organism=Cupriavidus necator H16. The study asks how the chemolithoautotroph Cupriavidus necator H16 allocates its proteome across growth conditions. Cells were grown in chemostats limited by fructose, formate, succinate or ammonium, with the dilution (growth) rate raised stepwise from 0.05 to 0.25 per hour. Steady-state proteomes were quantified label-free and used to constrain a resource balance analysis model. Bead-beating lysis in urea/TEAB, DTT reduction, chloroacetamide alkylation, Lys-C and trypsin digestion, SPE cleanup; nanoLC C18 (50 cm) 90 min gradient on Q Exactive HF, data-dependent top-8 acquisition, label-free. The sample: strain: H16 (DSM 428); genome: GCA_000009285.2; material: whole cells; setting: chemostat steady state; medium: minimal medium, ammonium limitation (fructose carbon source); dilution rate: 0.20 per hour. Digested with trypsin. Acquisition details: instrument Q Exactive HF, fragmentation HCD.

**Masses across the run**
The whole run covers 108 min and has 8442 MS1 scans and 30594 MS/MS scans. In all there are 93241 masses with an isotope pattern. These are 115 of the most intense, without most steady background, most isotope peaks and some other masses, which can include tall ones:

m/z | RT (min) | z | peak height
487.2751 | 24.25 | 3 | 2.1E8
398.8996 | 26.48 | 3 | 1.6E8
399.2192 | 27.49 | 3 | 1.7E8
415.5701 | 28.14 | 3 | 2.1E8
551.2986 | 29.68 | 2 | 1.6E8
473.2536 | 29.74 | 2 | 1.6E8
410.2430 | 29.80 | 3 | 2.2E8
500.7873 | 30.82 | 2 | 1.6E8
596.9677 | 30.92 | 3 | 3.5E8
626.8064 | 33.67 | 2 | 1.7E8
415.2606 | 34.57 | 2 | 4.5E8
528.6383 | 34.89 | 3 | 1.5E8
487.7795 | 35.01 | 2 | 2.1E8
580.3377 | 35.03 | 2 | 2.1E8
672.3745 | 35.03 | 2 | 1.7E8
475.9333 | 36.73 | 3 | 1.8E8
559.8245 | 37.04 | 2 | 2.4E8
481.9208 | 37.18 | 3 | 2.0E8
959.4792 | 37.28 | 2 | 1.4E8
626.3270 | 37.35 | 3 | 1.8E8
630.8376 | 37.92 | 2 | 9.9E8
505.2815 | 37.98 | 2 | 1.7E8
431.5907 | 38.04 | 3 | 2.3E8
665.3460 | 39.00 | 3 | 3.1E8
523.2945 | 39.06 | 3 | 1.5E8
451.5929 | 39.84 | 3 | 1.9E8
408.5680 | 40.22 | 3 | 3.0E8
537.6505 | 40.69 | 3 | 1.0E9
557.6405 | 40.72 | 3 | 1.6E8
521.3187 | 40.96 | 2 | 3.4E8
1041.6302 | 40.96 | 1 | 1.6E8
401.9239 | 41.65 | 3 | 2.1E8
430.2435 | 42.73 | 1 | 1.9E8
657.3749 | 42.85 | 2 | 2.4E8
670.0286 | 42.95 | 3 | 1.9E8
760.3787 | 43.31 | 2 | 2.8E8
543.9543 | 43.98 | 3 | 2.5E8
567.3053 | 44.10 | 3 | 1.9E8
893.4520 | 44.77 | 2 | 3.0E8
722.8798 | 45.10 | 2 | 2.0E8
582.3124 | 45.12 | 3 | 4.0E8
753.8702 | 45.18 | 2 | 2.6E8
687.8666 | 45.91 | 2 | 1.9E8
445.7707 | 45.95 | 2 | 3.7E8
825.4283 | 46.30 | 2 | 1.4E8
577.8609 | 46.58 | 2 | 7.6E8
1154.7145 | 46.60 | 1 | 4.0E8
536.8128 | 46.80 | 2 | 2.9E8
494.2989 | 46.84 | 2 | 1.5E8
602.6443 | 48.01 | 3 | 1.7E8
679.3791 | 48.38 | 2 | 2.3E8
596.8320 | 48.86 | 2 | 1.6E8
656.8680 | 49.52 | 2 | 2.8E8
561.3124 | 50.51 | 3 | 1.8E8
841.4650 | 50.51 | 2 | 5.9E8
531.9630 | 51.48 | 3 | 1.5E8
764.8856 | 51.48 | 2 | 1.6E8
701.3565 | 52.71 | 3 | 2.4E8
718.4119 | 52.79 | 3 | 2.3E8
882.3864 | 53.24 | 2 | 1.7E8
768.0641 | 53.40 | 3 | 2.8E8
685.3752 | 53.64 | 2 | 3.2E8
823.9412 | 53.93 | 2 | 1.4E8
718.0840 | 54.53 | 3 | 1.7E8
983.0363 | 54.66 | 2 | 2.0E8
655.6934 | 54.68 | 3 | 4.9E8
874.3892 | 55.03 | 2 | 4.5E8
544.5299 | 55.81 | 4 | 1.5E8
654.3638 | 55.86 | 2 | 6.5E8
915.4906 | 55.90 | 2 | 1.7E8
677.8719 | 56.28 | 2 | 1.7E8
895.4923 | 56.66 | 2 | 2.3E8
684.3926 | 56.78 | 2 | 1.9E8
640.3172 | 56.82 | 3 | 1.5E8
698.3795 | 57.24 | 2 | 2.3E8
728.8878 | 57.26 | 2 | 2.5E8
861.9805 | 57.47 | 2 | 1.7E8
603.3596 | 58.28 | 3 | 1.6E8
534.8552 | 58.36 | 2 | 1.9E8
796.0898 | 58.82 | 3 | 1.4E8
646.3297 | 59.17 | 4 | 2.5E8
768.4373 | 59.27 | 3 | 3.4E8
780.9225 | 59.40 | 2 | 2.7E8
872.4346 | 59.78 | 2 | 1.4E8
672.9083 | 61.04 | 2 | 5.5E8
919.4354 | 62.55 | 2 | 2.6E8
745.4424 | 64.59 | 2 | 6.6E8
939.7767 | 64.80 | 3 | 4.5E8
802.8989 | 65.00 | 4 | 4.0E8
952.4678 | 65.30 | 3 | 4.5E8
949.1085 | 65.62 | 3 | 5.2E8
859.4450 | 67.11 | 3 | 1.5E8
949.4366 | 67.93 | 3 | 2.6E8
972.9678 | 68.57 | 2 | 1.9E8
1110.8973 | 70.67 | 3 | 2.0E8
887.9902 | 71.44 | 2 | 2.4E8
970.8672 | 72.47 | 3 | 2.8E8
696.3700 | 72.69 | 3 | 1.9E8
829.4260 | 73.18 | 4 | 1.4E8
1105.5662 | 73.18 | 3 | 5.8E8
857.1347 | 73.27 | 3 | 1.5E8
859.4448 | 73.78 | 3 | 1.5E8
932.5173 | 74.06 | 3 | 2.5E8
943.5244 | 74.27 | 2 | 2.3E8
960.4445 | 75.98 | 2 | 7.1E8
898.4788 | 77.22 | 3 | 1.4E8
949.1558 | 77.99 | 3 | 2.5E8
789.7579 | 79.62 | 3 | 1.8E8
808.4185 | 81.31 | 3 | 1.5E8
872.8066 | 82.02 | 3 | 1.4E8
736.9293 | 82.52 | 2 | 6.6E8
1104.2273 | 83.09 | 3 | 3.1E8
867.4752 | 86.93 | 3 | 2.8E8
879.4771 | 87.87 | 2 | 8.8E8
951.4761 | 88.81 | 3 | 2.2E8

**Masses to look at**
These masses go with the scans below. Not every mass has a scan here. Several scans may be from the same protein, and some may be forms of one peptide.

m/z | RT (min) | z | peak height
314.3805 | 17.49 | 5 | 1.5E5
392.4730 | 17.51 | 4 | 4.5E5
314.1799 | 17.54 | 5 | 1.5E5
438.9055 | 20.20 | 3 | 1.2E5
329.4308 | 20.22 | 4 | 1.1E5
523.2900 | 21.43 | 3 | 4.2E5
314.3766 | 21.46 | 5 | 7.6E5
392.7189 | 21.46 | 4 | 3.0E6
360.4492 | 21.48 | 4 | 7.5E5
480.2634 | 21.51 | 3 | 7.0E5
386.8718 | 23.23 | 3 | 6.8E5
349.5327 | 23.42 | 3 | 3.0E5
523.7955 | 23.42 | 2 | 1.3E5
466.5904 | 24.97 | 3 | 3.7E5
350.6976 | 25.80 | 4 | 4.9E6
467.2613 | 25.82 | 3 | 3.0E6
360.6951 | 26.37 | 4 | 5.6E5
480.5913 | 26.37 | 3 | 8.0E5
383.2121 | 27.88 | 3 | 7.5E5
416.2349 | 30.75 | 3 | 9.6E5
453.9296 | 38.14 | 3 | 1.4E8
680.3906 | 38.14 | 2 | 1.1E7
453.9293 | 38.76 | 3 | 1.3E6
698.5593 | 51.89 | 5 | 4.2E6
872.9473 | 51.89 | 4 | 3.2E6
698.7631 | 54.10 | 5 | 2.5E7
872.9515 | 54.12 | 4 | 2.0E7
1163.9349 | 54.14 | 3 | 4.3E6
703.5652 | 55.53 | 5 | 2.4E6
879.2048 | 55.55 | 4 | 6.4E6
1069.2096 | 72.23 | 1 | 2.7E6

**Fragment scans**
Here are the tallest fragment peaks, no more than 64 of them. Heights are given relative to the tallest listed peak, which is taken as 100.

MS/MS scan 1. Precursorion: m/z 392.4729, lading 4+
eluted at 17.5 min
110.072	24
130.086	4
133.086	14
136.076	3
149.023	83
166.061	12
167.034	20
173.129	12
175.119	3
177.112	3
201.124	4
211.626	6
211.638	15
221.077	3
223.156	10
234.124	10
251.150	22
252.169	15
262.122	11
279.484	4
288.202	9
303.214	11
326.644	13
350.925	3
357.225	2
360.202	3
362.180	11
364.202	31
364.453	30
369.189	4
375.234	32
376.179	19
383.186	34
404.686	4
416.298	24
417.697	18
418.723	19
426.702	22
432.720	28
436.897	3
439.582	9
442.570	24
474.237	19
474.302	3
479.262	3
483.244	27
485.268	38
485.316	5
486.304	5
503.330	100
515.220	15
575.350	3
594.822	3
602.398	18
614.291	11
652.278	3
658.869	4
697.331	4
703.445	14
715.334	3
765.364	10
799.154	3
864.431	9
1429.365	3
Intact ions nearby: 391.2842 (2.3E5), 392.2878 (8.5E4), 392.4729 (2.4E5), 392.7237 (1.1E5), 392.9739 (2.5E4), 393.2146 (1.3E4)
Candidate sequences:
- LHNRDEVTVSLRK | secure
Peak annotations: 303.214 (y2 +RK); 416.298 (y3 +L); 503.330 (y4 +S); 252.169 (y4^2); 602.398 (y5 +V); 703.445 (y6 +T); 658.869 (y11^2); 439.582 (y11^3); 485.268 (y12^3 +H); 364.202 (y12^4); 251.150 (b2 +LH); 765.364 (b6); 383.186 (b6^2); 864.431 (b7 +V); 432.720 (b7^2); 483.244 (b8^2 +T); 130.086 (y1-17); 485.316 (y4-18); 486.304 (y4-17); 474.237 (b8-18^2); 223.156 (a2); 173.129 (VT-28 internal); 201.124 (VT internal); 357.225 (SLR internal); 515.220 (NRDE internal); 110.072 (immonium H); 364.453 (y12^4 M+1)

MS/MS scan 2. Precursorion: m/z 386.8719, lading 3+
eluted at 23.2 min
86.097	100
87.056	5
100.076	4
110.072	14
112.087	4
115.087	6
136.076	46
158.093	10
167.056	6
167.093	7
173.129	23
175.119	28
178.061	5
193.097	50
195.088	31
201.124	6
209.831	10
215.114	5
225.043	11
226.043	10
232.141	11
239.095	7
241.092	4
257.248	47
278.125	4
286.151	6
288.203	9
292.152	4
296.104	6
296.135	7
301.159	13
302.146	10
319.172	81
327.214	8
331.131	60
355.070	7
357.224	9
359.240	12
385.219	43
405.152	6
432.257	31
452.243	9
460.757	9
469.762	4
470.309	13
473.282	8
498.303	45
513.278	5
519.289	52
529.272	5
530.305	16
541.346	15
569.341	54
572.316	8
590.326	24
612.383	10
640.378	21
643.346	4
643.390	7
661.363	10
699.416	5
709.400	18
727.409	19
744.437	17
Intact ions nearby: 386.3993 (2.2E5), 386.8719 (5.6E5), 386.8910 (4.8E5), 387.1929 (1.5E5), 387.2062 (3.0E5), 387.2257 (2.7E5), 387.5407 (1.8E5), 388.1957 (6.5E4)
Candidate sequences:
- GYGHTLGNALR | secure
Peak annotations: 175.119 (y1 +R); 288.203 (y2 +L); 359.240 (y3 +A); 473.282 (y4 +N); 530.305 (y5 +G); 643.390 (y6 +L); 744.437 (y7 +T); 469.762 (y9^2 +GH); 158.093 (y1-17); 513.278 (y5-17); 727.409 (y7-17); 460.757 (y9-18^2); 193.097 (a2); 278.125 (GHT-18 internal); 296.135 (GHT internal); 86.097 (immonium L/I); 87.056 (immonium N); 110.072 (immonium H); 112.087 (immonium R-17); 136.076 (immonium Y)
Probably co-isolated: REVIAASISGR, charge 3, m/z 386.89; its peaks: 232.141 (y2); 286.151 (b2); 319.172 (y3); 385.219 (b3); 432.257 (y4); 498.303 (b4); 519.289 (y5); 569.341 (b5); 590.326 (y6); 640.378 (b6); 661.363 (y7)

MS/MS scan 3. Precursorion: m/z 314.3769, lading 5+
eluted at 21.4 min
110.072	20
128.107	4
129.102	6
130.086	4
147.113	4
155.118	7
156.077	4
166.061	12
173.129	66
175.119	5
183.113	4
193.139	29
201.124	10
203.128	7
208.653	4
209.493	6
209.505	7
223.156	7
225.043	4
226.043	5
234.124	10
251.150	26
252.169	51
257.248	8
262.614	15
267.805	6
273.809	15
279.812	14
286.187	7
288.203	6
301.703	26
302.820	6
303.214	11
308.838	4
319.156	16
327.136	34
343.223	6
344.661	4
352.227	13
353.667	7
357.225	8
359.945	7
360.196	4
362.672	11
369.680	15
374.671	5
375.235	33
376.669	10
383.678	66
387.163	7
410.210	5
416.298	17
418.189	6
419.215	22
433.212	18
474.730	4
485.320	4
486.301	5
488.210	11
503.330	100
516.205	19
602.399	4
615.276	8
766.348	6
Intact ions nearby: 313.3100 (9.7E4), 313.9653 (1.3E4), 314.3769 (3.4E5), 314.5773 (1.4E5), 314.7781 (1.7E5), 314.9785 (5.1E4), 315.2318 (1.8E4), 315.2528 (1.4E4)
Against scan 1, this peptide measures about 0.99 Da heavier. The peaks in common include that scan's b2, y2, y3, y4, y4^2 and y5. Shifted by that mass, divided by the ion's charge: that scan's b6 to 766.348, b6^2 to 383.678, b7^2 to 433.212.
Candidate sequences:
- LHN[Deamidated]RDEVTVSLRK | probable
Peak annotations: 147.113 (y1 +K); 303.214 (y2 +R); 416.298 (y3 +L); 208.653 (y3^2); 503.330 (y4 +S); 252.169 (y4^2); 602.399 (y5 +V); 301.703 (y5^2); 352.227 (y6^2 +T); 251.150 (b2 +LH); 319.156 (b5^2 +N[Deamidated]RD); 766.348 (b6 +E); 383.678 (b6^2); 433.212 (b7^2 +V); 129.102 (y1-18); 130.086 (y1-17); 286.187 (y2-17); 485.320 (y4-18); 486.301 (y4-17); 343.223 (y6-18^2); 374.671 (b6-18^2); 474.730 (b8-18^2); 223.156 (a2); 173.129 (VT-28 internal); 183.113 (VT-18 internal); 201.124 (VT internal); 357.225 (SLR internal); 387.163 (N[Deamidated]RD internal); 516.205 (N[Deamidated]RDE internal); 110.072 (immonium H)

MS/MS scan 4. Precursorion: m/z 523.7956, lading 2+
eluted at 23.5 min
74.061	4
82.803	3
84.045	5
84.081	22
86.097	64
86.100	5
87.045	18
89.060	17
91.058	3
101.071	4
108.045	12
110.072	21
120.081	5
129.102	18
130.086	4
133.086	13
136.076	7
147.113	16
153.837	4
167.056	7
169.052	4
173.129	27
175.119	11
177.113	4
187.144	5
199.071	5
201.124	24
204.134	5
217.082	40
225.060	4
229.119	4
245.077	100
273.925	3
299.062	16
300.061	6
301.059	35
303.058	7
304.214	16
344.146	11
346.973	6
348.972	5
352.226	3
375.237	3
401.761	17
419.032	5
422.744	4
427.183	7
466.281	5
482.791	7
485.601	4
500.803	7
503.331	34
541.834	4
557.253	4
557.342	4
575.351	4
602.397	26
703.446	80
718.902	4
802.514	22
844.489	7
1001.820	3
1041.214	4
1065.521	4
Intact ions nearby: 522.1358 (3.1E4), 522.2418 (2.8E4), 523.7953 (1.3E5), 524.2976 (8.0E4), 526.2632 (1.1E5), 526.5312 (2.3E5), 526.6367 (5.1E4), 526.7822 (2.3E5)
Against scan 1, the neutral mass is about 520.29 Da lighter. Shared peaks include scan 1's y4, y5 and y6. Shifted by that mass: that scan's b6 to 245.077 (b2 here), b7 to 344.146 (b3 here).
Candidate sequences:
- DEVTVSLRK | secure
Peak annotations: 147.113 (y1 +K); 503.331 (y4 +SLR); 602.397 (y5 +V); 703.446 (y6 +T); 352.226 (y6^2); 802.514 (y7 +V); 401.761 (y7^2); 466.281 (y8^2 +E); 245.077 (b2 +DE); 344.146 (b3 +V); 129.102 (y1-18); 130.086 (y1-17); 427.183 (b4-18); 217.082 (a2); 173.129 (VT-28 internal); 201.124 (VT internal); 229.119 (EV internal); 74.061 (immonium T); 84.045 (immonium E-18); 84.081 (immonium K-17); 86.097 (immonium L/I)

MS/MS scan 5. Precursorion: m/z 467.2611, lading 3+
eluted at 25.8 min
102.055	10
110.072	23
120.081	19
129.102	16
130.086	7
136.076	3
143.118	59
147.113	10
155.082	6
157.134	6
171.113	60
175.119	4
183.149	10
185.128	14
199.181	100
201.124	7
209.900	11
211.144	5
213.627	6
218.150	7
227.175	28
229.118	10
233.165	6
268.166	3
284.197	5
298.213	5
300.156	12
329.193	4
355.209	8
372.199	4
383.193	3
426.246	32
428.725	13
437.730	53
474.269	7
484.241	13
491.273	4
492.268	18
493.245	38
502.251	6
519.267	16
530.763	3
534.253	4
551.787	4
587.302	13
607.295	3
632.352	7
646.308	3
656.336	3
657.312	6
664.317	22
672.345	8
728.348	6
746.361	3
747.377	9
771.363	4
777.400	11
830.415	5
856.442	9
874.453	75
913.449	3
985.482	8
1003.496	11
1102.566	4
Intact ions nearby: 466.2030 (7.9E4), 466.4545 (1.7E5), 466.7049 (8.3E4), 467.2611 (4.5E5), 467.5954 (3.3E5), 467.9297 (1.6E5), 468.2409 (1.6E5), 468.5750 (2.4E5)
Candidate sequences:
- IIAVEPLGDHHAK | secure
Peak annotations: 147.113 (y1 +K); 218.150 (y2 +A); 355.209 (y3 +H); 492.268 (y4 +H); 607.295 (y5 +D); 664.317 (y6 +G); 777.400 (y7 +L); 874.453 (y8 +P); 437.730 (y8^2); 1003.496 (y9 +E); 502.251 (y9^2); 1102.566 (y10 +V); 551.787 (y10^2); 587.302 (y11^2 +A); 227.175 (b2 +II); 298.213 (b3 +A); 129.102 (y1-18); 130.086 (y1-17); 201.124 (y2-17); 646.308 (y6-18); 856.442 (y8-18); 428.725 (y8-18^2); 985.482 (y9-18); 493.245 (y9-18^2); 199.181 (a2); 143.118 (AV-28 internal); 157.134 (IA-28 internal); 171.113 (AV internal); 183.149 (PL-28 internal); 185.128 (IA internal); 211.144 (PL internal); 229.118 (VE internal); 268.166 (PLG internal); 284.197 (IAV internal); 300.156 (AVE internal); 383.193 (PLGD internal); 657.312 (PLGDHH internal); 102.055 (immonium E); 110.072 (immonium H)

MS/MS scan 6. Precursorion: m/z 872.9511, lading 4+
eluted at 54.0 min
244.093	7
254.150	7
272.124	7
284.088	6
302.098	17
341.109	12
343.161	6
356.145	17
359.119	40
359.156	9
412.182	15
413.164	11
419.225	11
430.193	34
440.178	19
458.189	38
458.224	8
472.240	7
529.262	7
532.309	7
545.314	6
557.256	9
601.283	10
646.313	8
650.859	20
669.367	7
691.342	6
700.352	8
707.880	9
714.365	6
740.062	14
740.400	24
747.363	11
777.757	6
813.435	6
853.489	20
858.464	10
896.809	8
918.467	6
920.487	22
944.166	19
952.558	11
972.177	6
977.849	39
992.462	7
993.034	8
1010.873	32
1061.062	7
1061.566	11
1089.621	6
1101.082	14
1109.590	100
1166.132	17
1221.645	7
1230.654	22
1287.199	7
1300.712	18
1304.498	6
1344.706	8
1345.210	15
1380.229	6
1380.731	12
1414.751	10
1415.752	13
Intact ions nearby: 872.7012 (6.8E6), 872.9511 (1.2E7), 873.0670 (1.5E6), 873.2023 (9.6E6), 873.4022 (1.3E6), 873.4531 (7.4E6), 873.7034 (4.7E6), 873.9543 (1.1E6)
Candidate sequences:
- DGEGVVTAADIELPHDVEIINPNHVIAHLSAGGK at M+1 | secure
Peak annotations: 419.225 (y5); 532.309 (y6 +L); 669.367 (y7 +H); 740.400 (y8 +A); 853.489 (y9 +I); 952.558 (y10 +V); 1089.621 (y11 +H); 545.314 (y11^2); 1300.712 (y13 +PN); 650.859 (y13^2); 1414.751 (y14 +N); 707.880 (y14^2); 1061.062 (y20^2); 1109.590 (y21^2 +P); 740.062 (y21^3); 1166.132 (y22^2 +L); 777.757 (y22^3); 1230.654 (y23^2 +E); 1287.199 (y24^2 +I); 858.464 (y24^3); 1344.706 (y25^2 +D); 896.809 (y25^3); 1380.229 (y26^2 +A); 920.487 (y26^3); 1415.752 (y27^2 +A); 944.166 (y27^3); 977.849 (y28^3 +T); 1010.873 (y29^3 +V); 302.098 (b3 +DGE); 359.119 (b4 +G); 458.189 (b5 +V); 557.256 (b6 +V); 1101.082 (y21-17^2); 1221.645 (y23-18^2); 284.088 (b3-18); 341.109 (b4-18); 440.178 (b5-18); 430.193 (a5); 529.262 (a6); 244.093 (GEG internal); 343.161 (GEGV internal); 359.156 (TAAD internal); 691.342 (PHDVEI internal); 1061.566 (y20^2 M+1); 1345.210 (y25^2 M+1); 1380.731 (y26^2 M+1)

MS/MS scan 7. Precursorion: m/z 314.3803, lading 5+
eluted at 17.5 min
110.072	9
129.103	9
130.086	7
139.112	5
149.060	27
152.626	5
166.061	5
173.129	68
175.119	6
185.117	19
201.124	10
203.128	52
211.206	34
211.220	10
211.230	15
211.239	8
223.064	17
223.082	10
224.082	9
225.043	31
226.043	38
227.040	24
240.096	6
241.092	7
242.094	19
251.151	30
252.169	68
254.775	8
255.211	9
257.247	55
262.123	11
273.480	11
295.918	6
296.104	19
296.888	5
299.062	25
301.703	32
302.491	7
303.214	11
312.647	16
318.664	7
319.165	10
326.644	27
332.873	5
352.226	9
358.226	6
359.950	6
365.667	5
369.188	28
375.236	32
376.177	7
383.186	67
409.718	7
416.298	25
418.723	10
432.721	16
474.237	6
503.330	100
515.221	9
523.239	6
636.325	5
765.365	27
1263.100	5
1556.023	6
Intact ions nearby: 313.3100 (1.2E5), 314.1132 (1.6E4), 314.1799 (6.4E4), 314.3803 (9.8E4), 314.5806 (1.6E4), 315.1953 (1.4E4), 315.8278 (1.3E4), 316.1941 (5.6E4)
Candidate sequences:
- LHNRDEVTVSLRK at M+1 | secure
Peak annotations: 303.214 (y2 +RK); 416.298 (y3 +L); 503.330 (y4 +S); 252.169 (y4^2); 301.703 (y5^2 +V); 352.226 (y6^2 +T); 251.151 (b2 +LH); 636.325 (b5 +NRD); 318.664 (b5^2); 765.365 (b6 +E); 383.186 (b6^2); 432.721 (b7^2 +V); 129.103 (y1-18); 130.086 (y1-17); 474.237 (b8-18^2); 515.221 (NRDE internal); 523.239 (HNRD internal); 110.072 (immonium H); 319.165 (b5^2 M+1)

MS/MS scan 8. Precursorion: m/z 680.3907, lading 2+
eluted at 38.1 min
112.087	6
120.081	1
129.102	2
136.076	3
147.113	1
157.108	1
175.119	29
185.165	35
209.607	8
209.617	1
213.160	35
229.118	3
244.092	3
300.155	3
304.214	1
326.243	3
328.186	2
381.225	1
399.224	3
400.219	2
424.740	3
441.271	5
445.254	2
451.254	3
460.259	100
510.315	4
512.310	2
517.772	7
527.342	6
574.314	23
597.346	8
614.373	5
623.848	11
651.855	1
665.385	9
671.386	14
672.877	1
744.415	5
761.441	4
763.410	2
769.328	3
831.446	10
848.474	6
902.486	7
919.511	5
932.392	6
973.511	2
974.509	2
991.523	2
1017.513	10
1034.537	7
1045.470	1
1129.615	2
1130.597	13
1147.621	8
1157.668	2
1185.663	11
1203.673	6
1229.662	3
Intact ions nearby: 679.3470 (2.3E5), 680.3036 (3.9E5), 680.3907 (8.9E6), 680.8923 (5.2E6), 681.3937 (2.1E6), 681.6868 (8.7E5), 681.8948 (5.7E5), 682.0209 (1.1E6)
Candidate sequences:
- IVLDASFSPVRR | secure
Peak annotations: 175.119 (y1 +R); 527.342 (y4 +PVR); 614.373 (y5 +S); 761.441 (y6 +F); 381.225 (y6^2); 848.474 (y7 +S); 424.740 (y7^2); 919.511 (y8 +A); 460.259 (y8^2); 1034.537 (y9 +D); 517.772 (y9^2); 1147.621 (y10 +L); 574.314 (y10^2); 623.848 (y11^2 +V); 213.160 (b2 +IV); 326.243 (b3 +L); 441.271 (b4 +D); 512.310 (b5 +A); 1185.663 (b11); 157.108 (y1-18); 510.315 (y4-17); 597.346 (y5-17); 744.415 (y6-17); 831.446 (y7-17); 902.486 (y8-17); 451.254 (y8-18^2); 1017.513 (y9-17); 1129.615 (y10-18); 1130.597 (y10-17); 1229.662 (y11-17); 185.165 (a2); 1157.668 (a11); 671.386 (prec-18^2); 229.118 (LD internal); 300.155 (LDA internal); 328.186 (VLD internal); 399.224 (VLDA internal); 112.087 (immonium R-17); 120.081 (immonium F)

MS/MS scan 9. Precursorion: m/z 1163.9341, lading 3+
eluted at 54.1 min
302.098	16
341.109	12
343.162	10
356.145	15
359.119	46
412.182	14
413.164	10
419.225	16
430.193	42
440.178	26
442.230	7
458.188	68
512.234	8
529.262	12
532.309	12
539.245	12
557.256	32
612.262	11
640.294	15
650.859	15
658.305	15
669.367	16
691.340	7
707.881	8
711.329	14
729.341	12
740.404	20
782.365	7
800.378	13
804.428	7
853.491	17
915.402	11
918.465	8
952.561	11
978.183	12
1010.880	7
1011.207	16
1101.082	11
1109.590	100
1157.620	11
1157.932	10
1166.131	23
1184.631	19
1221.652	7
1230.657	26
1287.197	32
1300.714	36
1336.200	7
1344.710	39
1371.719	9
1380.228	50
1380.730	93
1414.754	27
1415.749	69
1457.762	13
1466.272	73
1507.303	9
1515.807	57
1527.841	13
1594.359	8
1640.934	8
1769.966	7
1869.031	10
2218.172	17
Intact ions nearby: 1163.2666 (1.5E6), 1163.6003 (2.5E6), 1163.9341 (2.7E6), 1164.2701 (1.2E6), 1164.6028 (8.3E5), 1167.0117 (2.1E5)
Candidate sequences:
- DGEGVVTAADIELPHDVEIINPNHVIAHLSAGGK at M+2 | secure
Peak annotations: 419.225 (y5); 532.309 (y6 +L); 669.367 (y7 +H); 740.404 (y8 +A); 853.491 (y9 +I); 952.561 (y10 +V); 1300.714 (y13 +PNH); 650.859 (y13^2); 1414.754 (y14 +N); 707.881 (y14^2); 1527.841 (y15 +I); 1640.934 (y16 +I); 1769.966 (y17 +E); 1869.031 (y18 +V); 2218.172 (y21 +PHD); 1109.590 (y21^2); 1166.131 (y22^2 +L); 1230.657 (y23^2 +E); 1287.197 (y24^2 +I); 1344.710 (y25^2 +D); 1380.228 (y26^2 +A); 1415.749 (y27^2 +A); 1466.272 (y28^2 +T); 1515.807 (y29^2 +V); 302.098 (b3 +DGE); 359.119 (b4 +G); 458.188 (b5 +V); 557.256 (b6 +V); 658.305 (b7 +T); 729.341 (b8 +A); 800.378 (b9 +A); 915.402 (b10 +D); 1101.082 (y21-17^2); 1157.620 (y22-17^2); 1221.652 (y23-18^2); 1336.200 (y25-17^2); 1371.719 (y26-17^2); 1457.762 (y28-17^2); 1507.303 (y29-17^2); 341.109 (b4-18); 440.178 (b5-18); 539.245 (b6-18); 640.294 (b7-18); 711.329 (b8-18); 782.365 (b9-18); 430.193 (a5); 529.262 (a6); 343.162 (GEGV internal); 691.340 (PHDVEI internal); 1380.730 (y26^2 M+1)

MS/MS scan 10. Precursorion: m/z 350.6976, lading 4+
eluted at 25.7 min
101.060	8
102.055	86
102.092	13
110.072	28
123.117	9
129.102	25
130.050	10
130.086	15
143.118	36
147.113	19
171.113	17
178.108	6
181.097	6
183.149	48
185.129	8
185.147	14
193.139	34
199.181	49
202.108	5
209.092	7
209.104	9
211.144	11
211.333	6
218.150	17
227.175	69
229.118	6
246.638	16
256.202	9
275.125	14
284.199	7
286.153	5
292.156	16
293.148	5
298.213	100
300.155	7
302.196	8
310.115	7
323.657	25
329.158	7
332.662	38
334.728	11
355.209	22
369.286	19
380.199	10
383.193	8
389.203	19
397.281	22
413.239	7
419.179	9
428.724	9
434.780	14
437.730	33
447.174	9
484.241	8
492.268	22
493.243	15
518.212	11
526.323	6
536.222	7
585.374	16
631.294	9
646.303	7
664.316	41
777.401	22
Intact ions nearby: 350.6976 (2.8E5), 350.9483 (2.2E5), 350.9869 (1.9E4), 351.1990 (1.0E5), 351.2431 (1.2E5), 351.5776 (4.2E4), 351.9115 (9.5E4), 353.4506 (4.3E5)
The same neutral mass as scan 5, at another charge and at about the same time. The peaks in common include scan 5's b3, y1, y2, y3, y4, y6, y7 and y8^2.
Candidate sequences:
- IIAVEPLGDHHAK | secure
Peak annotations: 147.113 (y1 +K); 218.150 (y2 +A); 355.209 (y3 +H); 178.108 (y3^2); 492.268 (y4 +H); 246.638 (y4^2); 664.316 (y6 +GD); 332.662 (y6^2); 777.401 (y7 +L); 389.203 (y7^2); 437.730 (y8^2 +P); 292.156 (y8^3); 227.175 (b2 +II); 298.213 (b3 +A); 397.281 (b4 +V); 526.323 (b5 +E); 129.102 (y1-18); 130.086 (y1-17); 646.303 (y6-18); 323.657 (y6-18^2); 380.199 (y7-18^2); 428.724 (y8-18^2); 493.243 (y9-18^2); 199.181 (a2); 369.286 (a4); 143.118 (AV-28 internal); 171.113 (AV internal); 183.149 (PL-28 internal); 185.129 (IA internal); 209.104 (HA internal); 211.144 (PL internal); 229.118 (VE internal); 275.125 (HH internal); 284.199 (IAV internal); 300.155 (AVE internal); 310.115 (GDH internal); 383.193 (PLGD internal); 413.239 (IAVE internal); 447.174 (GDHH internal); 102.055 (immonium E); 110.072 (immonium H)

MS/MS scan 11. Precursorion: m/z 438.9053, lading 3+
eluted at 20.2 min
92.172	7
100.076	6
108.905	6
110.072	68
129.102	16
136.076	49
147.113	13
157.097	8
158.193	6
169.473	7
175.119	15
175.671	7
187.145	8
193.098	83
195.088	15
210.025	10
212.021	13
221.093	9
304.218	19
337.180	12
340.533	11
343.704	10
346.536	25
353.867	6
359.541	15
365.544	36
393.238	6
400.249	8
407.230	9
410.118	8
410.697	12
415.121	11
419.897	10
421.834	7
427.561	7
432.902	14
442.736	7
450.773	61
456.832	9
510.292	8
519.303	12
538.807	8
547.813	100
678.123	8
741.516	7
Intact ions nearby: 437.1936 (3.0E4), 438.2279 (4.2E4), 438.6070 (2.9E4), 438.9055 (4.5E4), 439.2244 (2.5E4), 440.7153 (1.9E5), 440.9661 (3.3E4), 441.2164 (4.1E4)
Candidate sequences:
- GYGHTLGNALRR | secure
Peak annotations: 175.119 (y1 +R); 343.704 (y6^2); 400.249 (y7^2 +L); 450.773 (y8^2 +T); 519.303 (y9^2 +H); 346.536 (y9^3); 547.813 (y10^2 +G); 365.544 (y10^3); 419.897 (y11^3 +Y); 221.093 (b2 +GY); 510.292 (y9-18^2); 538.807 (y10-18^2); 193.098 (a2); 432.902 (prec-18^3); 195.088 (GH internal); 110.072 (immonium H); 136.076 (immonium Y)

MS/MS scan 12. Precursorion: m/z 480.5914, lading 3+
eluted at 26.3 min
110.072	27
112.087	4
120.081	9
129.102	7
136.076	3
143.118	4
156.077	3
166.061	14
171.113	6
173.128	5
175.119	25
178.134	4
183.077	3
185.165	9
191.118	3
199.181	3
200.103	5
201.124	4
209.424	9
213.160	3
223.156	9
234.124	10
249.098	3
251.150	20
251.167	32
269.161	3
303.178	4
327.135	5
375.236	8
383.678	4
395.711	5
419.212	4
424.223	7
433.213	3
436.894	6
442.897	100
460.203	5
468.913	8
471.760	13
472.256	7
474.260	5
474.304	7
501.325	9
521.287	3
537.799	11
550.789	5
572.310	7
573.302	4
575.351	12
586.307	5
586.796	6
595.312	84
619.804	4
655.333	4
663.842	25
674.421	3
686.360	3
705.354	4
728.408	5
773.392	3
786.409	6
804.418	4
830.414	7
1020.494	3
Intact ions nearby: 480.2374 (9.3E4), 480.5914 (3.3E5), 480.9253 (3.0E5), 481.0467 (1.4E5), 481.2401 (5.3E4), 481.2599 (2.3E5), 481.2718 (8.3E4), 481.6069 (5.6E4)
Compared with scan 3, this peptide measures about 128.10 Da lighter. Recurring here: that scan's b2, b6^2 and b7^2. Shifted by that mass: scan 3's y2 to 175.119 (y1 here), y4 to 375.236 (y3 here), y5 to 474.304 (y4 here).
Candidate sequences:
- LHN[Deamidated]RDEVTVSLR | secure
Peak annotations: 175.119 (y1 +R); 375.236 (y3 +SL); 474.304 (y4 +V); 575.351 (y5 +T); 674.421 (y6 +V); 537.799 (y9^2 +RDE); 595.312 (y10^2 +N[Deamidated]); 663.842 (y11^2 +H); 442.897 (y11^3); 251.150 (b2 +LH); 383.678 (b6^2); 433.213 (b7^2 +V); 586.307 (y10-18^2); 586.796 (y10-17^2); 655.333 (y11-17^2); 223.156 (a2); 173.128 (VT-28 internal); 201.124 (VT internal); 110.072 (immonium H); 112.087 (immonium R-17)

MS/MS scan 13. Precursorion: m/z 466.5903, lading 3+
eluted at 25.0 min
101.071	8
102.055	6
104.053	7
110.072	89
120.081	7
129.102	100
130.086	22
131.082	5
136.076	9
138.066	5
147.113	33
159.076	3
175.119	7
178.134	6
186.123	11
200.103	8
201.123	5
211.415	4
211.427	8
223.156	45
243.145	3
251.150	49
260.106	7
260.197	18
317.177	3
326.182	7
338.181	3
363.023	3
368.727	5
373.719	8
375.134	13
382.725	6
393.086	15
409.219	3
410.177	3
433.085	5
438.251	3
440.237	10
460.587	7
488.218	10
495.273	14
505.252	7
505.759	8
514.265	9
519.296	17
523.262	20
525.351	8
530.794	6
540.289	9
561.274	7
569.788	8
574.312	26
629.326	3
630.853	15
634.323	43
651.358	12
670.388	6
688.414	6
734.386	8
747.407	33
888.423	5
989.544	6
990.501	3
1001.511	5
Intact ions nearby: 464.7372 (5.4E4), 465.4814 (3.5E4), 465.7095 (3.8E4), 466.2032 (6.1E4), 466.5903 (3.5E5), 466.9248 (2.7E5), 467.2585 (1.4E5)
Candidate sequences:
- HLSAGGKLDMQIK | secure
Peak annotations: 147.113 (y1 +K); 260.197 (y2 +I); 519.296 (y4 +MQ); 634.323 (y5 +D); 747.407 (y6 +L); 438.251 (y7^2 +K); 989.544 (y9 +GG); 495.273 (y9^2); 530.794 (y10^2 +A); 574.312 (y11^2 +S); 630.853 (y12^2 +L); 251.150 (b2 +HL); 338.181 (b3 +S); 409.219 (b4 +A); 523.262 (b6 +GG); 651.358 (b7 +K); 326.182 (b7^2); 382.725 (b8^2 +L); 440.237 (b9^2 +D); 505.759 (b10^2 +M); 569.788 (b11^2 +Q); 129.102 (y1-18); 130.086 (y1-17); 505.252 (b6-18); 317.177 (b7-18^2); 373.719 (b8-18^2); 561.274 (b11-17^2); 223.156 (a2); 460.587 (prec-18^3); 131.082 (SA-28 internal); 159.076 (SA internal); 186.123 (GK internal); 201.123 (LS internal); 243.145 (GGK internal); 260.106 (MQ internal); 375.134 (DMQ internal); 488.218 (LDMQ internal); 101.071 (immonium Q); 104.053 (immonium M); 110.072 (immonium H)

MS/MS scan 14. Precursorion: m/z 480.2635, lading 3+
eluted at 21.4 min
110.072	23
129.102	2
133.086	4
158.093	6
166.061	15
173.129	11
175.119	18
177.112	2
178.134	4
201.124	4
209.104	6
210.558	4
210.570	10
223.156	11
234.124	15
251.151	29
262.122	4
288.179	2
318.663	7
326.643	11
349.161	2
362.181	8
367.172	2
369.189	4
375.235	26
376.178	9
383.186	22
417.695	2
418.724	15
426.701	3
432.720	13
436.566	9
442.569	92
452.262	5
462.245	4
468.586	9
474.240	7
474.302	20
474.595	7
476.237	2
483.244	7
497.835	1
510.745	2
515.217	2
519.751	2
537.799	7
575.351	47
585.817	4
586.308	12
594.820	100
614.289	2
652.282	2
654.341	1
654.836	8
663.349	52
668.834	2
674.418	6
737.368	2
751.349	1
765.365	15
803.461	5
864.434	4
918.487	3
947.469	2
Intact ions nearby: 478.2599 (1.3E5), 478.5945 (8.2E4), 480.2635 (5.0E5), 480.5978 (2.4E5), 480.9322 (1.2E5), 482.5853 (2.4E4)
Against scan 12, this peptide measures about 0.98 Da lighter. Recurring here: that scan's b2, y1, y3, y4, y5, y6 and y9^2. Shifted by that mass, divided by the ion's charge: scan 12's b6^2 to 383.186, b7^2 to 432.720, y10^2 to 594.820, y11^2 to 663.349, y11^3 to 442.569.
Candidate sequences:
- LHNRDEVTVSLR | secure
Peak annotations: 175.119 (y1 +R); 375.235 (y3 +SL); 474.302 (y4 +V); 575.351 (y5 +T); 288.179 (y5^2); 674.418 (y6 +V); 803.461 (y7 +E); 918.487 (y8 +D); 537.799 (y9^2 +R); 594.820 (y10^2 +N); 663.349 (y11^2 +H); 442.569 (y11^3); 251.151 (b2 +LH); 318.663 (b5^2 +NRD); 765.365 (b6 +E); 383.186 (b6^2); 864.434 (b7 +V); 432.720 (b7^2); 483.244 (b8^2 +T); 158.093 (y1-17); 585.817 (y10-18^2); 586.308 (y10-17^2); 654.341 (y11-18^2); 654.836 (y11-17^2); 947.469 (b8-18); 474.240 (b8-18^2); 223.156 (a2); 737.368 (a6); 173.129 (VT-28 internal); 201.124 (VT internal); 515.217 (NRDE internal); 110.072 (immonium H)

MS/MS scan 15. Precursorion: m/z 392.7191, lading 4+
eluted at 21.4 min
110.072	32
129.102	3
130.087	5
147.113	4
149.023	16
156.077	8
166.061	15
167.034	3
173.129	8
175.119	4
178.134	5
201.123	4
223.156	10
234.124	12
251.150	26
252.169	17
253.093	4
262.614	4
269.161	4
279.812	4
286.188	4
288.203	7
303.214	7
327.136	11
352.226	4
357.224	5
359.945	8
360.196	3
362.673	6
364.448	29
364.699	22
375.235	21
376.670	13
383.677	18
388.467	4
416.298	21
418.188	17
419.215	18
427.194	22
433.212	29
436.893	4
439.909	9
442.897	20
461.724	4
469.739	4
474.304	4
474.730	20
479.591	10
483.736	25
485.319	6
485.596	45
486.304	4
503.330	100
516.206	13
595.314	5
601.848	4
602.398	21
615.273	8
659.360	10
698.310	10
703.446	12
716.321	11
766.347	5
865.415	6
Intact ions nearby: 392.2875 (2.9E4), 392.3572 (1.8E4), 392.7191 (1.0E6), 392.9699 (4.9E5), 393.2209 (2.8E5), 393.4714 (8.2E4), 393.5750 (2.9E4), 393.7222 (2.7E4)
The same neutral mass as scan 3, at another charge and at about the same time. Shared peaks include that scan's b7^2, y1, y2, y3, y4, y4^2, y5 and y6^2.
Candidate sequences:
- LHN[Deamidated]RDEVTVSLRK | secure
Peak annotations: 147.113 (y1 +K); 303.214 (y2 +R); 416.298 (y3 +L); 503.330 (y4 +S); 252.169 (y4^2); 602.398 (y5 +V); 703.446 (y6 +T); 352.226 (y6^2); 601.848 (y10^2); 659.360 (y11^2 +N[Deamidated]); 439.909 (y11^3); 485.596 (y12^3 +H); 364.448 (y12^4); 251.150 (b2 +LH); 766.347 (b6); 383.677 (b6^2); 865.415 (b7 +V); 433.212 (b7^2); 483.736 (b8^2 +T); 129.102 (y1-18); 130.087 (y1-17); 286.188 (y2-17); 485.319 (y4-18); 486.304 (y4-17); 474.730 (b8-18^2); 223.156 (a2); 388.467 (prec-17^4); 173.129 (VT-28 internal); 201.123 (VT internal); 253.093 (HN[Deamidated] internal); 357.224 (SLR internal); 516.206 (N[Deamidated]RDE internal); 110.072 (immonium H); 364.699 (y12^4 M+1)

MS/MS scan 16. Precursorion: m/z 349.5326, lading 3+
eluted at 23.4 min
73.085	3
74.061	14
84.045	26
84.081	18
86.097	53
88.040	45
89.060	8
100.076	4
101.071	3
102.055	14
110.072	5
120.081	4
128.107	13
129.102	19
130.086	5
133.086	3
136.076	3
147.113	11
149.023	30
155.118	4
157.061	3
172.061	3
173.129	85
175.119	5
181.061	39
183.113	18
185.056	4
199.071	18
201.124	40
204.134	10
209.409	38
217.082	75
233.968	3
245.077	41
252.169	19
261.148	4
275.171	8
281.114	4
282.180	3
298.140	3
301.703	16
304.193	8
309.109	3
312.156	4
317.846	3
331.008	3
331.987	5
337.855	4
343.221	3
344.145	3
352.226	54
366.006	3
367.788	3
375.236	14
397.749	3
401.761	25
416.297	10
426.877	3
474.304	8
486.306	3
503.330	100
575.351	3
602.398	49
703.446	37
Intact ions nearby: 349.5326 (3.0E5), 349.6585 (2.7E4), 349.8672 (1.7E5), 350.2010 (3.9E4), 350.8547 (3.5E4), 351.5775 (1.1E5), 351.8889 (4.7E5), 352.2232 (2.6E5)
Same neutral mass as scan 4, in a different charge state and at about the same time. Recurring here: that scan's b2, b3, y1, y4, y5, y6, y6^2 and y7^2.
Candidate sequences:
- DEVTVSLRK | secure
Peak annotations: 147.113 (y1 +K); 74.061 (y1^2); 416.297 (y3 +LR); 503.330 (y4 +S); 252.169 (y4^2); 602.398 (y5 +V); 301.703 (y5^2); 703.446 (y6 +T); 352.226 (y6^2); 401.761 (y7^2 +V); 245.077 (b2 +DE); 344.145 (b3 +V); 129.102 (y1-18); 130.086 (y1-17); 486.306 (y4-17); 343.221 (y6-18^2); 88.040 (a1); 217.082 (a2); 173.129 (VT-28 internal); 183.113 (VT-18 internal); 201.124 (VT internal); 84.045 (immonium E-18); 84.081 (immonium K-17); 86.097 (immonium L/I); 102.055 (immonium E)

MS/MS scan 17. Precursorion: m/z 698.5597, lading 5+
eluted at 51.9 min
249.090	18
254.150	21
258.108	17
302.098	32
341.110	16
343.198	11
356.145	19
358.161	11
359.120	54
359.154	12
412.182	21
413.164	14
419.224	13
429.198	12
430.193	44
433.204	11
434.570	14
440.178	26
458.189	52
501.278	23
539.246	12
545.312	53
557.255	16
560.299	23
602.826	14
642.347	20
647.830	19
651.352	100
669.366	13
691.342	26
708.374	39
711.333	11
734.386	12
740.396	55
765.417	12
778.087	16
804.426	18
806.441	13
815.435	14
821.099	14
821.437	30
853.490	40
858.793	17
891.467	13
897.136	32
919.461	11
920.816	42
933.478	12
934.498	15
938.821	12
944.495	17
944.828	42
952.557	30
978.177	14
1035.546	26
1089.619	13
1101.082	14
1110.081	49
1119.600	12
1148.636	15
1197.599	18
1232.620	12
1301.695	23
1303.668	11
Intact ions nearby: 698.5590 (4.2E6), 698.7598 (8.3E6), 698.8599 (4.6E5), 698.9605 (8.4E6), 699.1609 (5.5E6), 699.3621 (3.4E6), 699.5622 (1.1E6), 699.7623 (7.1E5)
Candidate sequences:
- DGEGVVTAADIELPHDVEIINPN[Deamidated]HVIAHLSAGGK | secure
Peak annotations: 419.224 (y5); 669.366 (y7 +HL); 853.490 (y9 +IA); 952.557 (y10 +V); 1089.619 (y11 +H); 545.312 (y11^2); 602.826 (y12^2 +N[Deamidated]); 1301.695 (y13 +P); 651.352 (y13^2); 434.570 (y13^3); 708.374 (y14^2 +N); 1110.081 (y21^2); 778.087 (y22^3 +L); 821.099 (y23^3 +E); 858.793 (y24^3 +I); 897.136 (y25^3 +D); 920.816 (y26^3 +A); 944.495 (y27^3 +A); 978.177 (y28^3 +T); 302.098 (b3 +DGE); 359.120 (b4 +G); 458.189 (b5 +V); 557.255 (b6 +V); 642.347 (y13-18^2); 1101.082 (y21-18^2); 341.110 (b4-18); 440.178 (b5-18); 539.246 (b6-18); 711.333 (b8-18); 430.193 (a5); 258.108 (AAD internal); 343.198 (VTAA internal); 358.161 (DIE internal); 359.154 (TAAD internal); 429.198 (ADIE internal); 691.342 (PHDVEI internal); 821.437 (y23^3 M+1); 944.828 (y27^3 M+1)

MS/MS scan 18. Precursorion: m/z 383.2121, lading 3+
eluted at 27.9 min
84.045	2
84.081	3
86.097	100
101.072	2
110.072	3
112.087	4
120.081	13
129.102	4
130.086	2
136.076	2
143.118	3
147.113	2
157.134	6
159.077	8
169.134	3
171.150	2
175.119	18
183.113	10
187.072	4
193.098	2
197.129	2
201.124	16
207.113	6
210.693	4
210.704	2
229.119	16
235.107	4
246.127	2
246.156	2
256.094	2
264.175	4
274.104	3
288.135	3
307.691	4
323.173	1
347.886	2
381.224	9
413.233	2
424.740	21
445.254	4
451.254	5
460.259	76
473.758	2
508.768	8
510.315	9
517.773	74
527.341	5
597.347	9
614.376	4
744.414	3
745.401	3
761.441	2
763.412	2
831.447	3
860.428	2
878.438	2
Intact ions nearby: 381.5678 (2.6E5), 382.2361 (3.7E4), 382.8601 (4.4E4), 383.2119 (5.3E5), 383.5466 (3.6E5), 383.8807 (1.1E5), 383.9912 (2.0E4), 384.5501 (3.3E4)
Against scan 8, this peptide measures about 212.15 Da lighter. Recurring here: that scan's y1, y4, y5, y6, y6^2, y7^2, y8^2 and y9^2. Shifted by that mass: that scan's b4 to 229.119 (b2 here).
Candidate sequences:
- LDASFSPVRR | secure
Peak annotations: 175.119 (y1 +R); 527.341 (y4 +PVR); 264.175 (y4^2); 614.376 (y5 +S); 307.691 (y5^2); 761.441 (y6 +F); 381.224 (y6^2); 424.740 (y7^2 +S); 460.259 (y8^2 +A); 517.773 (y9^2 +D); 229.119 (b2 +LD); 510.315 (y4-17); 597.347 (y5-17); 744.414 (y6-17); 831.447 (y7-17); 451.254 (y8-18^2); 508.768 (y9-18^2); 201.124 (a2); 159.077 (AS internal); 169.134 (PV-28 internal); 187.072 (DA internal); 197.129 (PV internal); 207.113 (SF-28 internal); 235.107 (SF internal); 256.094 (DAS-18 internal); 274.104 (DAS internal); 86.097 (immonium L/I); 112.087 (immonium R-17); 120.081 (immonium F)

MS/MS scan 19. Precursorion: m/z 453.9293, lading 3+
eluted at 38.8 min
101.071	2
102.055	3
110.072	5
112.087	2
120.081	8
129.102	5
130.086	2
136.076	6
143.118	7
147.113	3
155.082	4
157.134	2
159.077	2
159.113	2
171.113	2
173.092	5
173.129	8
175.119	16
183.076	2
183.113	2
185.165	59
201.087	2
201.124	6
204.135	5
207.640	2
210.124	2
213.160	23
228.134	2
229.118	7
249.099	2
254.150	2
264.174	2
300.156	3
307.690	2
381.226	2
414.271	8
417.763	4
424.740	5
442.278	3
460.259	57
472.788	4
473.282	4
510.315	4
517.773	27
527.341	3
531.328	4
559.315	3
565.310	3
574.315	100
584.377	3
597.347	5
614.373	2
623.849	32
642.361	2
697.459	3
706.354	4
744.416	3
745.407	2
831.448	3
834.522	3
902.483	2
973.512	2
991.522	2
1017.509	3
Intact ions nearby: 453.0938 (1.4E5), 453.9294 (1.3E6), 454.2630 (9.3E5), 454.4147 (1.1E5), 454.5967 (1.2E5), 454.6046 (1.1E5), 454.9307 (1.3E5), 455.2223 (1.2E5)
The same neutral mass as scan 8, at another charge. Shared peaks include scan 8's y4, y5, y6^2, y7^2, y8^2, y9^2, y10^2 and y11^2.
Candidate sequences:
- IVLDASFSPVRR | secure
Peak annotations: 175.119 (y1 +R); 527.341 (y4 +PVR); 264.174 (y4^2); 614.373 (y5 +S); 307.690 (y5^2); 381.226 (y6^2 +F); 424.740 (y7^2 +S); 460.259 (y8^2 +A); 517.773 (y9^2 +D); 574.315 (y10^2 +L); 623.849 (y11^2 +V); 213.160 (b2 +IV); 510.315 (y4-17); 597.347 (y5-17); 744.416 (y6-17); 831.448 (y7-17); 902.483 (y8-17); 1017.509 (y9-17); 565.310 (y10-18^2); 185.165 (a2); 159.077 (AS internal); 201.124 (LD-28 internal); 229.118 (LD internal); 300.156 (LDA internal); 112.087 (immonium R-17); 120.081 (immonium F)

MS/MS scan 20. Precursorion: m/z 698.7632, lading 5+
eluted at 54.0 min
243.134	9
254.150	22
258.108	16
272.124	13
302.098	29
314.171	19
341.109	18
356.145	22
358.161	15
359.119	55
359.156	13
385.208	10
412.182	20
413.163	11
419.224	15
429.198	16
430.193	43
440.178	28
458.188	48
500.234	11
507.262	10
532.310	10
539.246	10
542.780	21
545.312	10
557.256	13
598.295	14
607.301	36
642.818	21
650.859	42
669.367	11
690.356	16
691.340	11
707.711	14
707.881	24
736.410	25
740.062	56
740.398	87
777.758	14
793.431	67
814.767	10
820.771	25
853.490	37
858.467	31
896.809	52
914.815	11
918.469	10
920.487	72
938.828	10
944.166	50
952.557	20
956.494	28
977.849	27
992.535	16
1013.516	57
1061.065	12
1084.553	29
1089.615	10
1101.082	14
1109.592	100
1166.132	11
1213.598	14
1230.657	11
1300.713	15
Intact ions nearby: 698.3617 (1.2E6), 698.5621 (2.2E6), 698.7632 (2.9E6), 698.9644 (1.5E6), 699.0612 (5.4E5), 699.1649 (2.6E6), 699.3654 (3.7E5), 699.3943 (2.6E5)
Candidate sequences:
- DGEGVVTAADIELPHDVEIINPNHVIAHLSAGGK at M+2 | secure
Peak annotations: 419.224 (y5); 532.310 (y6 +L); 669.367 (y7 +H); 740.398 (y8 +A); 853.490 (y9 +I); 952.557 (y10 +V); 1089.615 (y11 +H); 545.312 (y11^2); 1300.713 (y13 +PN); 650.859 (y13^2); 707.881 (y14^2 +N); 992.535 (y19^2); 1061.065 (y20^2 +H); 707.711 (y20^3); 1109.592 (y21^2 +P); 740.062 (y21^3); 1166.132 (y22^2 +L); 777.758 (y22^3); 1230.657 (y23^2 +E); 820.771 (y23^3); 858.467 (y24^3 +I); 896.809 (y25^3 +D); 920.487 (y26^3 +A); 944.166 (y27^3 +A); 977.849 (y28^3 +T); 302.098 (b3 +DGE); 359.119 (b4 +G); 458.188 (b5 +V); 557.256 (b6 +V); 1101.082 (y21-17^2); 341.109 (b4-18); 440.178 (b5-18); 539.246 (b6-18); 430.193 (a5); 243.134 (IE internal); 258.108 (AAD internal); 358.161 (DIE internal); 359.156 (TAAD internal); 385.208 (EGVV internal); 429.198 (ADIE internal); 691.340 (PHDVEI internal)

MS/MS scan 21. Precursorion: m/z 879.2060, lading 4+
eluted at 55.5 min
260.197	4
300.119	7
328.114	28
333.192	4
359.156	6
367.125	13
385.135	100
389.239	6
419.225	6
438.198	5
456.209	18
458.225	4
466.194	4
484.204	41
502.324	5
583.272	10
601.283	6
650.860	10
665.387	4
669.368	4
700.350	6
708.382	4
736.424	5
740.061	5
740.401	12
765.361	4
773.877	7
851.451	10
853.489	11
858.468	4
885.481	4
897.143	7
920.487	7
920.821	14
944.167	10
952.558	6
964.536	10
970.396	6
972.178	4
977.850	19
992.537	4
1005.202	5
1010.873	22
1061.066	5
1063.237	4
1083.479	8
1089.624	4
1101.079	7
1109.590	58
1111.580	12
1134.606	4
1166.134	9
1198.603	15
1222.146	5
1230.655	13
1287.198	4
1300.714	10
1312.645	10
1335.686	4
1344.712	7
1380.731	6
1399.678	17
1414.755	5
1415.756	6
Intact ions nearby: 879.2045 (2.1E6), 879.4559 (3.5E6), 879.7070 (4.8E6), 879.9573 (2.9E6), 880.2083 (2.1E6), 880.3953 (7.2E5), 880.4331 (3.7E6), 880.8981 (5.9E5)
Against scan 17, the neutral mass is about 25.03 Da heavier. Recurring here: scan 17's y5, y7, y9, y10 and y11.
Candidate sequences:
- [Delta:H(2)C(2)]-DGEGVVTAADIELPHDVEIINPNHVIAHLSAGGK | probable
Peak annotations: 419.225 (y5); 669.368 (y7 +HL); 740.401 (y8 +A); 853.489 (y9 +I); 952.558 (y10 +V); 1089.624 (y11 +H); 1300.714 (y13 +PN); 650.860 (y13^2); 1414.755 (y14 +N); 885.481 (y17^2 +EII); 992.537 (y19^2 +DV); 1061.066 (y20^2 +H); 1109.590 (y21^2 +P); 740.061 (y21^3); 1166.134 (y22^2 +L); 1230.655 (y23^2 +E); 1287.198 (y24^2 +I); 858.468 (y24^3); 1344.712 (y25^2 +D); 920.487 (y26^3 +A); 1415.756 (y27^2 +A); 944.167 (y27^3); 977.850 (y28^3 +T); 1010.873 (y29^3 +V); 328.114 (b3 +[Delta:H(2)C(2)]-DGE); 385.135 (b4 +G); 484.204 (b5 +V); 583.272 (b6 +V); 1101.079 (y21-17^2); 1222.146 (y23-17^2); 367.125 (b4-18); 466.194 (b5-18); 300.119 (a3); 456.209 (a5); 359.156 (TAAD internal); 920.821 (y26^3 M+1)

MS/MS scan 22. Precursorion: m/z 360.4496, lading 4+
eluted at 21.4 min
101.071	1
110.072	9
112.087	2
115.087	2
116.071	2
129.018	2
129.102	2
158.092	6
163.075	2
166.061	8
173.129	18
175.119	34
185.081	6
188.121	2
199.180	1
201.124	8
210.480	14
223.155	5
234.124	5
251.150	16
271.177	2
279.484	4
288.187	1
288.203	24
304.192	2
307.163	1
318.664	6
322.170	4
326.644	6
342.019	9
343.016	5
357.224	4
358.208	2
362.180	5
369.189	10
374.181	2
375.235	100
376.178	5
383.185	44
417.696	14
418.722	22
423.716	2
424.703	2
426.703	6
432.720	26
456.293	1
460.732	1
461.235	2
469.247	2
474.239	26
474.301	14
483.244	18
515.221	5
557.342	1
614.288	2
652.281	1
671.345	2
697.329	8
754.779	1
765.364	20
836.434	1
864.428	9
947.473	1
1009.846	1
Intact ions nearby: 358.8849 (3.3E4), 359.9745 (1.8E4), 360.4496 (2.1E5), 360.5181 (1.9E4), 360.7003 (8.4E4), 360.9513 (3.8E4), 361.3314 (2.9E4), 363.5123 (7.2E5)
The same neutral mass as scan 14, at another charge and at about the same time. Recurring here: that scan's b6, b6^2, b7, b7^2, b8^2, y1, y3 and y4.
Candidate sequences:
- LHNRDEVTVSLR | secure
Peak annotations: 175.119 (y1 +R); 288.203 (y2 +L); 375.235 (y3 +S); 188.121 (y3^2); 474.301 (y4 +V); 251.150 (b2 +LH); 318.664 (b5^2 +NRD); 765.364 (b6 +E); 383.185 (b6^2); 864.428 (b7 +V); 432.720 (b7^2); 483.244 (b8^2 +T); 158.092 (y1-17); 271.177 (y2-17); 357.224 (y3-18); 358.208 (y3-17); 456.293 (y4-18); 557.342 (y5-18); 374.181 (b6-18^2); 423.716 (b7-18^2); 947.473 (b8-18); 474.239 (b8-18^2); 223.155 (a2); 836.434 (a7); 173.129 (VT-28 internal); 201.124 (VT internal); 515.221 (NRDE internal); 110.072 (immonium H); 112.087 (immonium R-17)

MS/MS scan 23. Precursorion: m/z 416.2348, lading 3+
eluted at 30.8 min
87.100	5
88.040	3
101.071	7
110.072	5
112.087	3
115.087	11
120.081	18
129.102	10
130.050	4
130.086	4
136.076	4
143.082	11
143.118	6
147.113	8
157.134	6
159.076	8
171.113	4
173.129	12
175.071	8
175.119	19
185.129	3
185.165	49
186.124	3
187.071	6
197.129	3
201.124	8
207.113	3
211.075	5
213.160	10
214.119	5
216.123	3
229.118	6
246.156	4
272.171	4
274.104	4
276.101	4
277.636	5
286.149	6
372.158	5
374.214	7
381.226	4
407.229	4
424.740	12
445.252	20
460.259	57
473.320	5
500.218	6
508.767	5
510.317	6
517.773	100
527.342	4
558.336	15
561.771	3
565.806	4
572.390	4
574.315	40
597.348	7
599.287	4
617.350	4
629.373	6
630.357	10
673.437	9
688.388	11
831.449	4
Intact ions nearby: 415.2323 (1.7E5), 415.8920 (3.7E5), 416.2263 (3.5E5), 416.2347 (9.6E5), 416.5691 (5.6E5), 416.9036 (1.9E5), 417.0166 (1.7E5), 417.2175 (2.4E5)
Relative to scan 18, this peptide measures about 99.07 Da heavier. The peaks in common include that scan's y1, y4, y6^2, y7^2, y8^2 and y9^2.
Candidate sequences:
- VLDASFSPVRR | secure
Peak annotations: 175.119 (y1 +R); 527.342 (y4 +PVR); 381.226 (y6^2 +FS); 424.740 (y7^2 +S); 460.259 (y8^2 +A); 517.773 (y9^2 +D); 574.315 (y10^2 +L); 213.160 (b2 +VL); 510.317 (y4-17); 597.348 (y5-17); 831.449 (y7-17); 508.767 (y9-18^2); 565.806 (y10-17^2); 185.165 (a2); 159.076 (AS internal); 187.071 (DA internal); 197.129 (PV internal); 201.124 (LD-28 internal); 229.118 (LD internal); 274.104 (DAS internal); 88.040 (immonium D); 112.087 (immonium R-17); 120.081 (immonium F)

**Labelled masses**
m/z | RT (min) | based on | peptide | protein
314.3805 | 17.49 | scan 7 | LHNRDEVTVSLRK at M+1 | rpoA
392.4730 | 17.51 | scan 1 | LHNRDEVTVSLRK | rpoA
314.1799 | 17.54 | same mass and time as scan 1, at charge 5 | LHNRDEVTVSLRK | rpoA
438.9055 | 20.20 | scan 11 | GYGHTLGNALRR | rpoA
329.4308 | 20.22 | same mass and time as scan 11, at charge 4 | GYGHTLGNALRR | rpoA
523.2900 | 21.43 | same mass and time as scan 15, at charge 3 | LHN[Deamidated]RDEVTVSLRK | rpoA
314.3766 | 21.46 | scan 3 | LHN[Deamidated]RDEVTVSLRK | rpoA
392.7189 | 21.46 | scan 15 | LHN[Deamidated]RDEVTVSLRK | rpoA
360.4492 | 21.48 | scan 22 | LHNRDEVTVSLR | rpoA
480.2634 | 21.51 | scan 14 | LHNRDEVTVSLR | rpoA
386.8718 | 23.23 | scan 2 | GYGHTLGNALR | rpoA
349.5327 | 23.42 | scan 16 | DEVTVSLRK | rpoA
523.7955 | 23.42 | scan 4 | DEVTVSLRK | rpoA
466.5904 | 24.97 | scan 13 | HLSAGGKLDMQIK | rpoA
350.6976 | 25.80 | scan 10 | IIAVEPLGDHHAK | rpoA
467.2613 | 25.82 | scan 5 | IIAVEPLGDHHAK | rpoA
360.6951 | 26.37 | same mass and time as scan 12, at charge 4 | LHN[Deamidated]RDEVTVSLR | rpoA
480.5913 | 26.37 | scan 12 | LHN[Deamidated]RDEVTVSLR | rpoA
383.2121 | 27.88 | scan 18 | LDASFSPVRR | rpoA
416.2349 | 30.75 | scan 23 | VLDASFSPVRR | rpoA
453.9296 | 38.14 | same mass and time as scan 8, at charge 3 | IVLDASFSPVRR | rpoA
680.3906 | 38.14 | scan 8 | IVLDASFSPVRR | rpoA
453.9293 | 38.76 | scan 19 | IVLDASFSPVRR | rpoA
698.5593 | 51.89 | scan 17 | DGEGVVTAADIELPHDVEIINPN[Deamidated]HVIAHLSAGGK | rpoA
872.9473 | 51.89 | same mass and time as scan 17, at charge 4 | DGEGVVTAADIELPHDVEIINPN[Deamidated]HVIAHLSAGGK | rpoA
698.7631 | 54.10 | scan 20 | DGEGVVTAADIELPHDVEIINPNHVIAHLSAGGK at M+2 | rpoA
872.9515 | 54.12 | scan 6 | DGEGVVTAADIELPHDVEIINPNHVIAHLSAGGK at M+1 | rpoA
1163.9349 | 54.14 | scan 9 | DGEGVVTAADIELPHDVEIINPNHVIAHLSAGGK at M+2 | rpoA
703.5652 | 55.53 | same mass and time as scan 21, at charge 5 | [Delta:H(2)C(2)]-DGEGVVTAADIELPHDVEIINPNHVIAHLSAGGK | rpoA
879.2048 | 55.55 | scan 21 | [Delta:H(2)C(2)]-DGEGVVTAADIELPHDVEIINPNHVIAHLSAGGK | rpoA
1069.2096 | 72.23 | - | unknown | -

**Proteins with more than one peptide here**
- Scans 1, 2, 3, 4, 5, 6, 7, 8, 9, 10, 11, 12, 13, 14, 15, 16, 17, 18, 19, 20, 21, 22 and 23: 11 peptides of DNA-directed RNA polymerase subunit alpha (rpoA, Q0K645). These scans cover residues 10-22, 31-42, 89-141 and 167-178 of its 326 residues.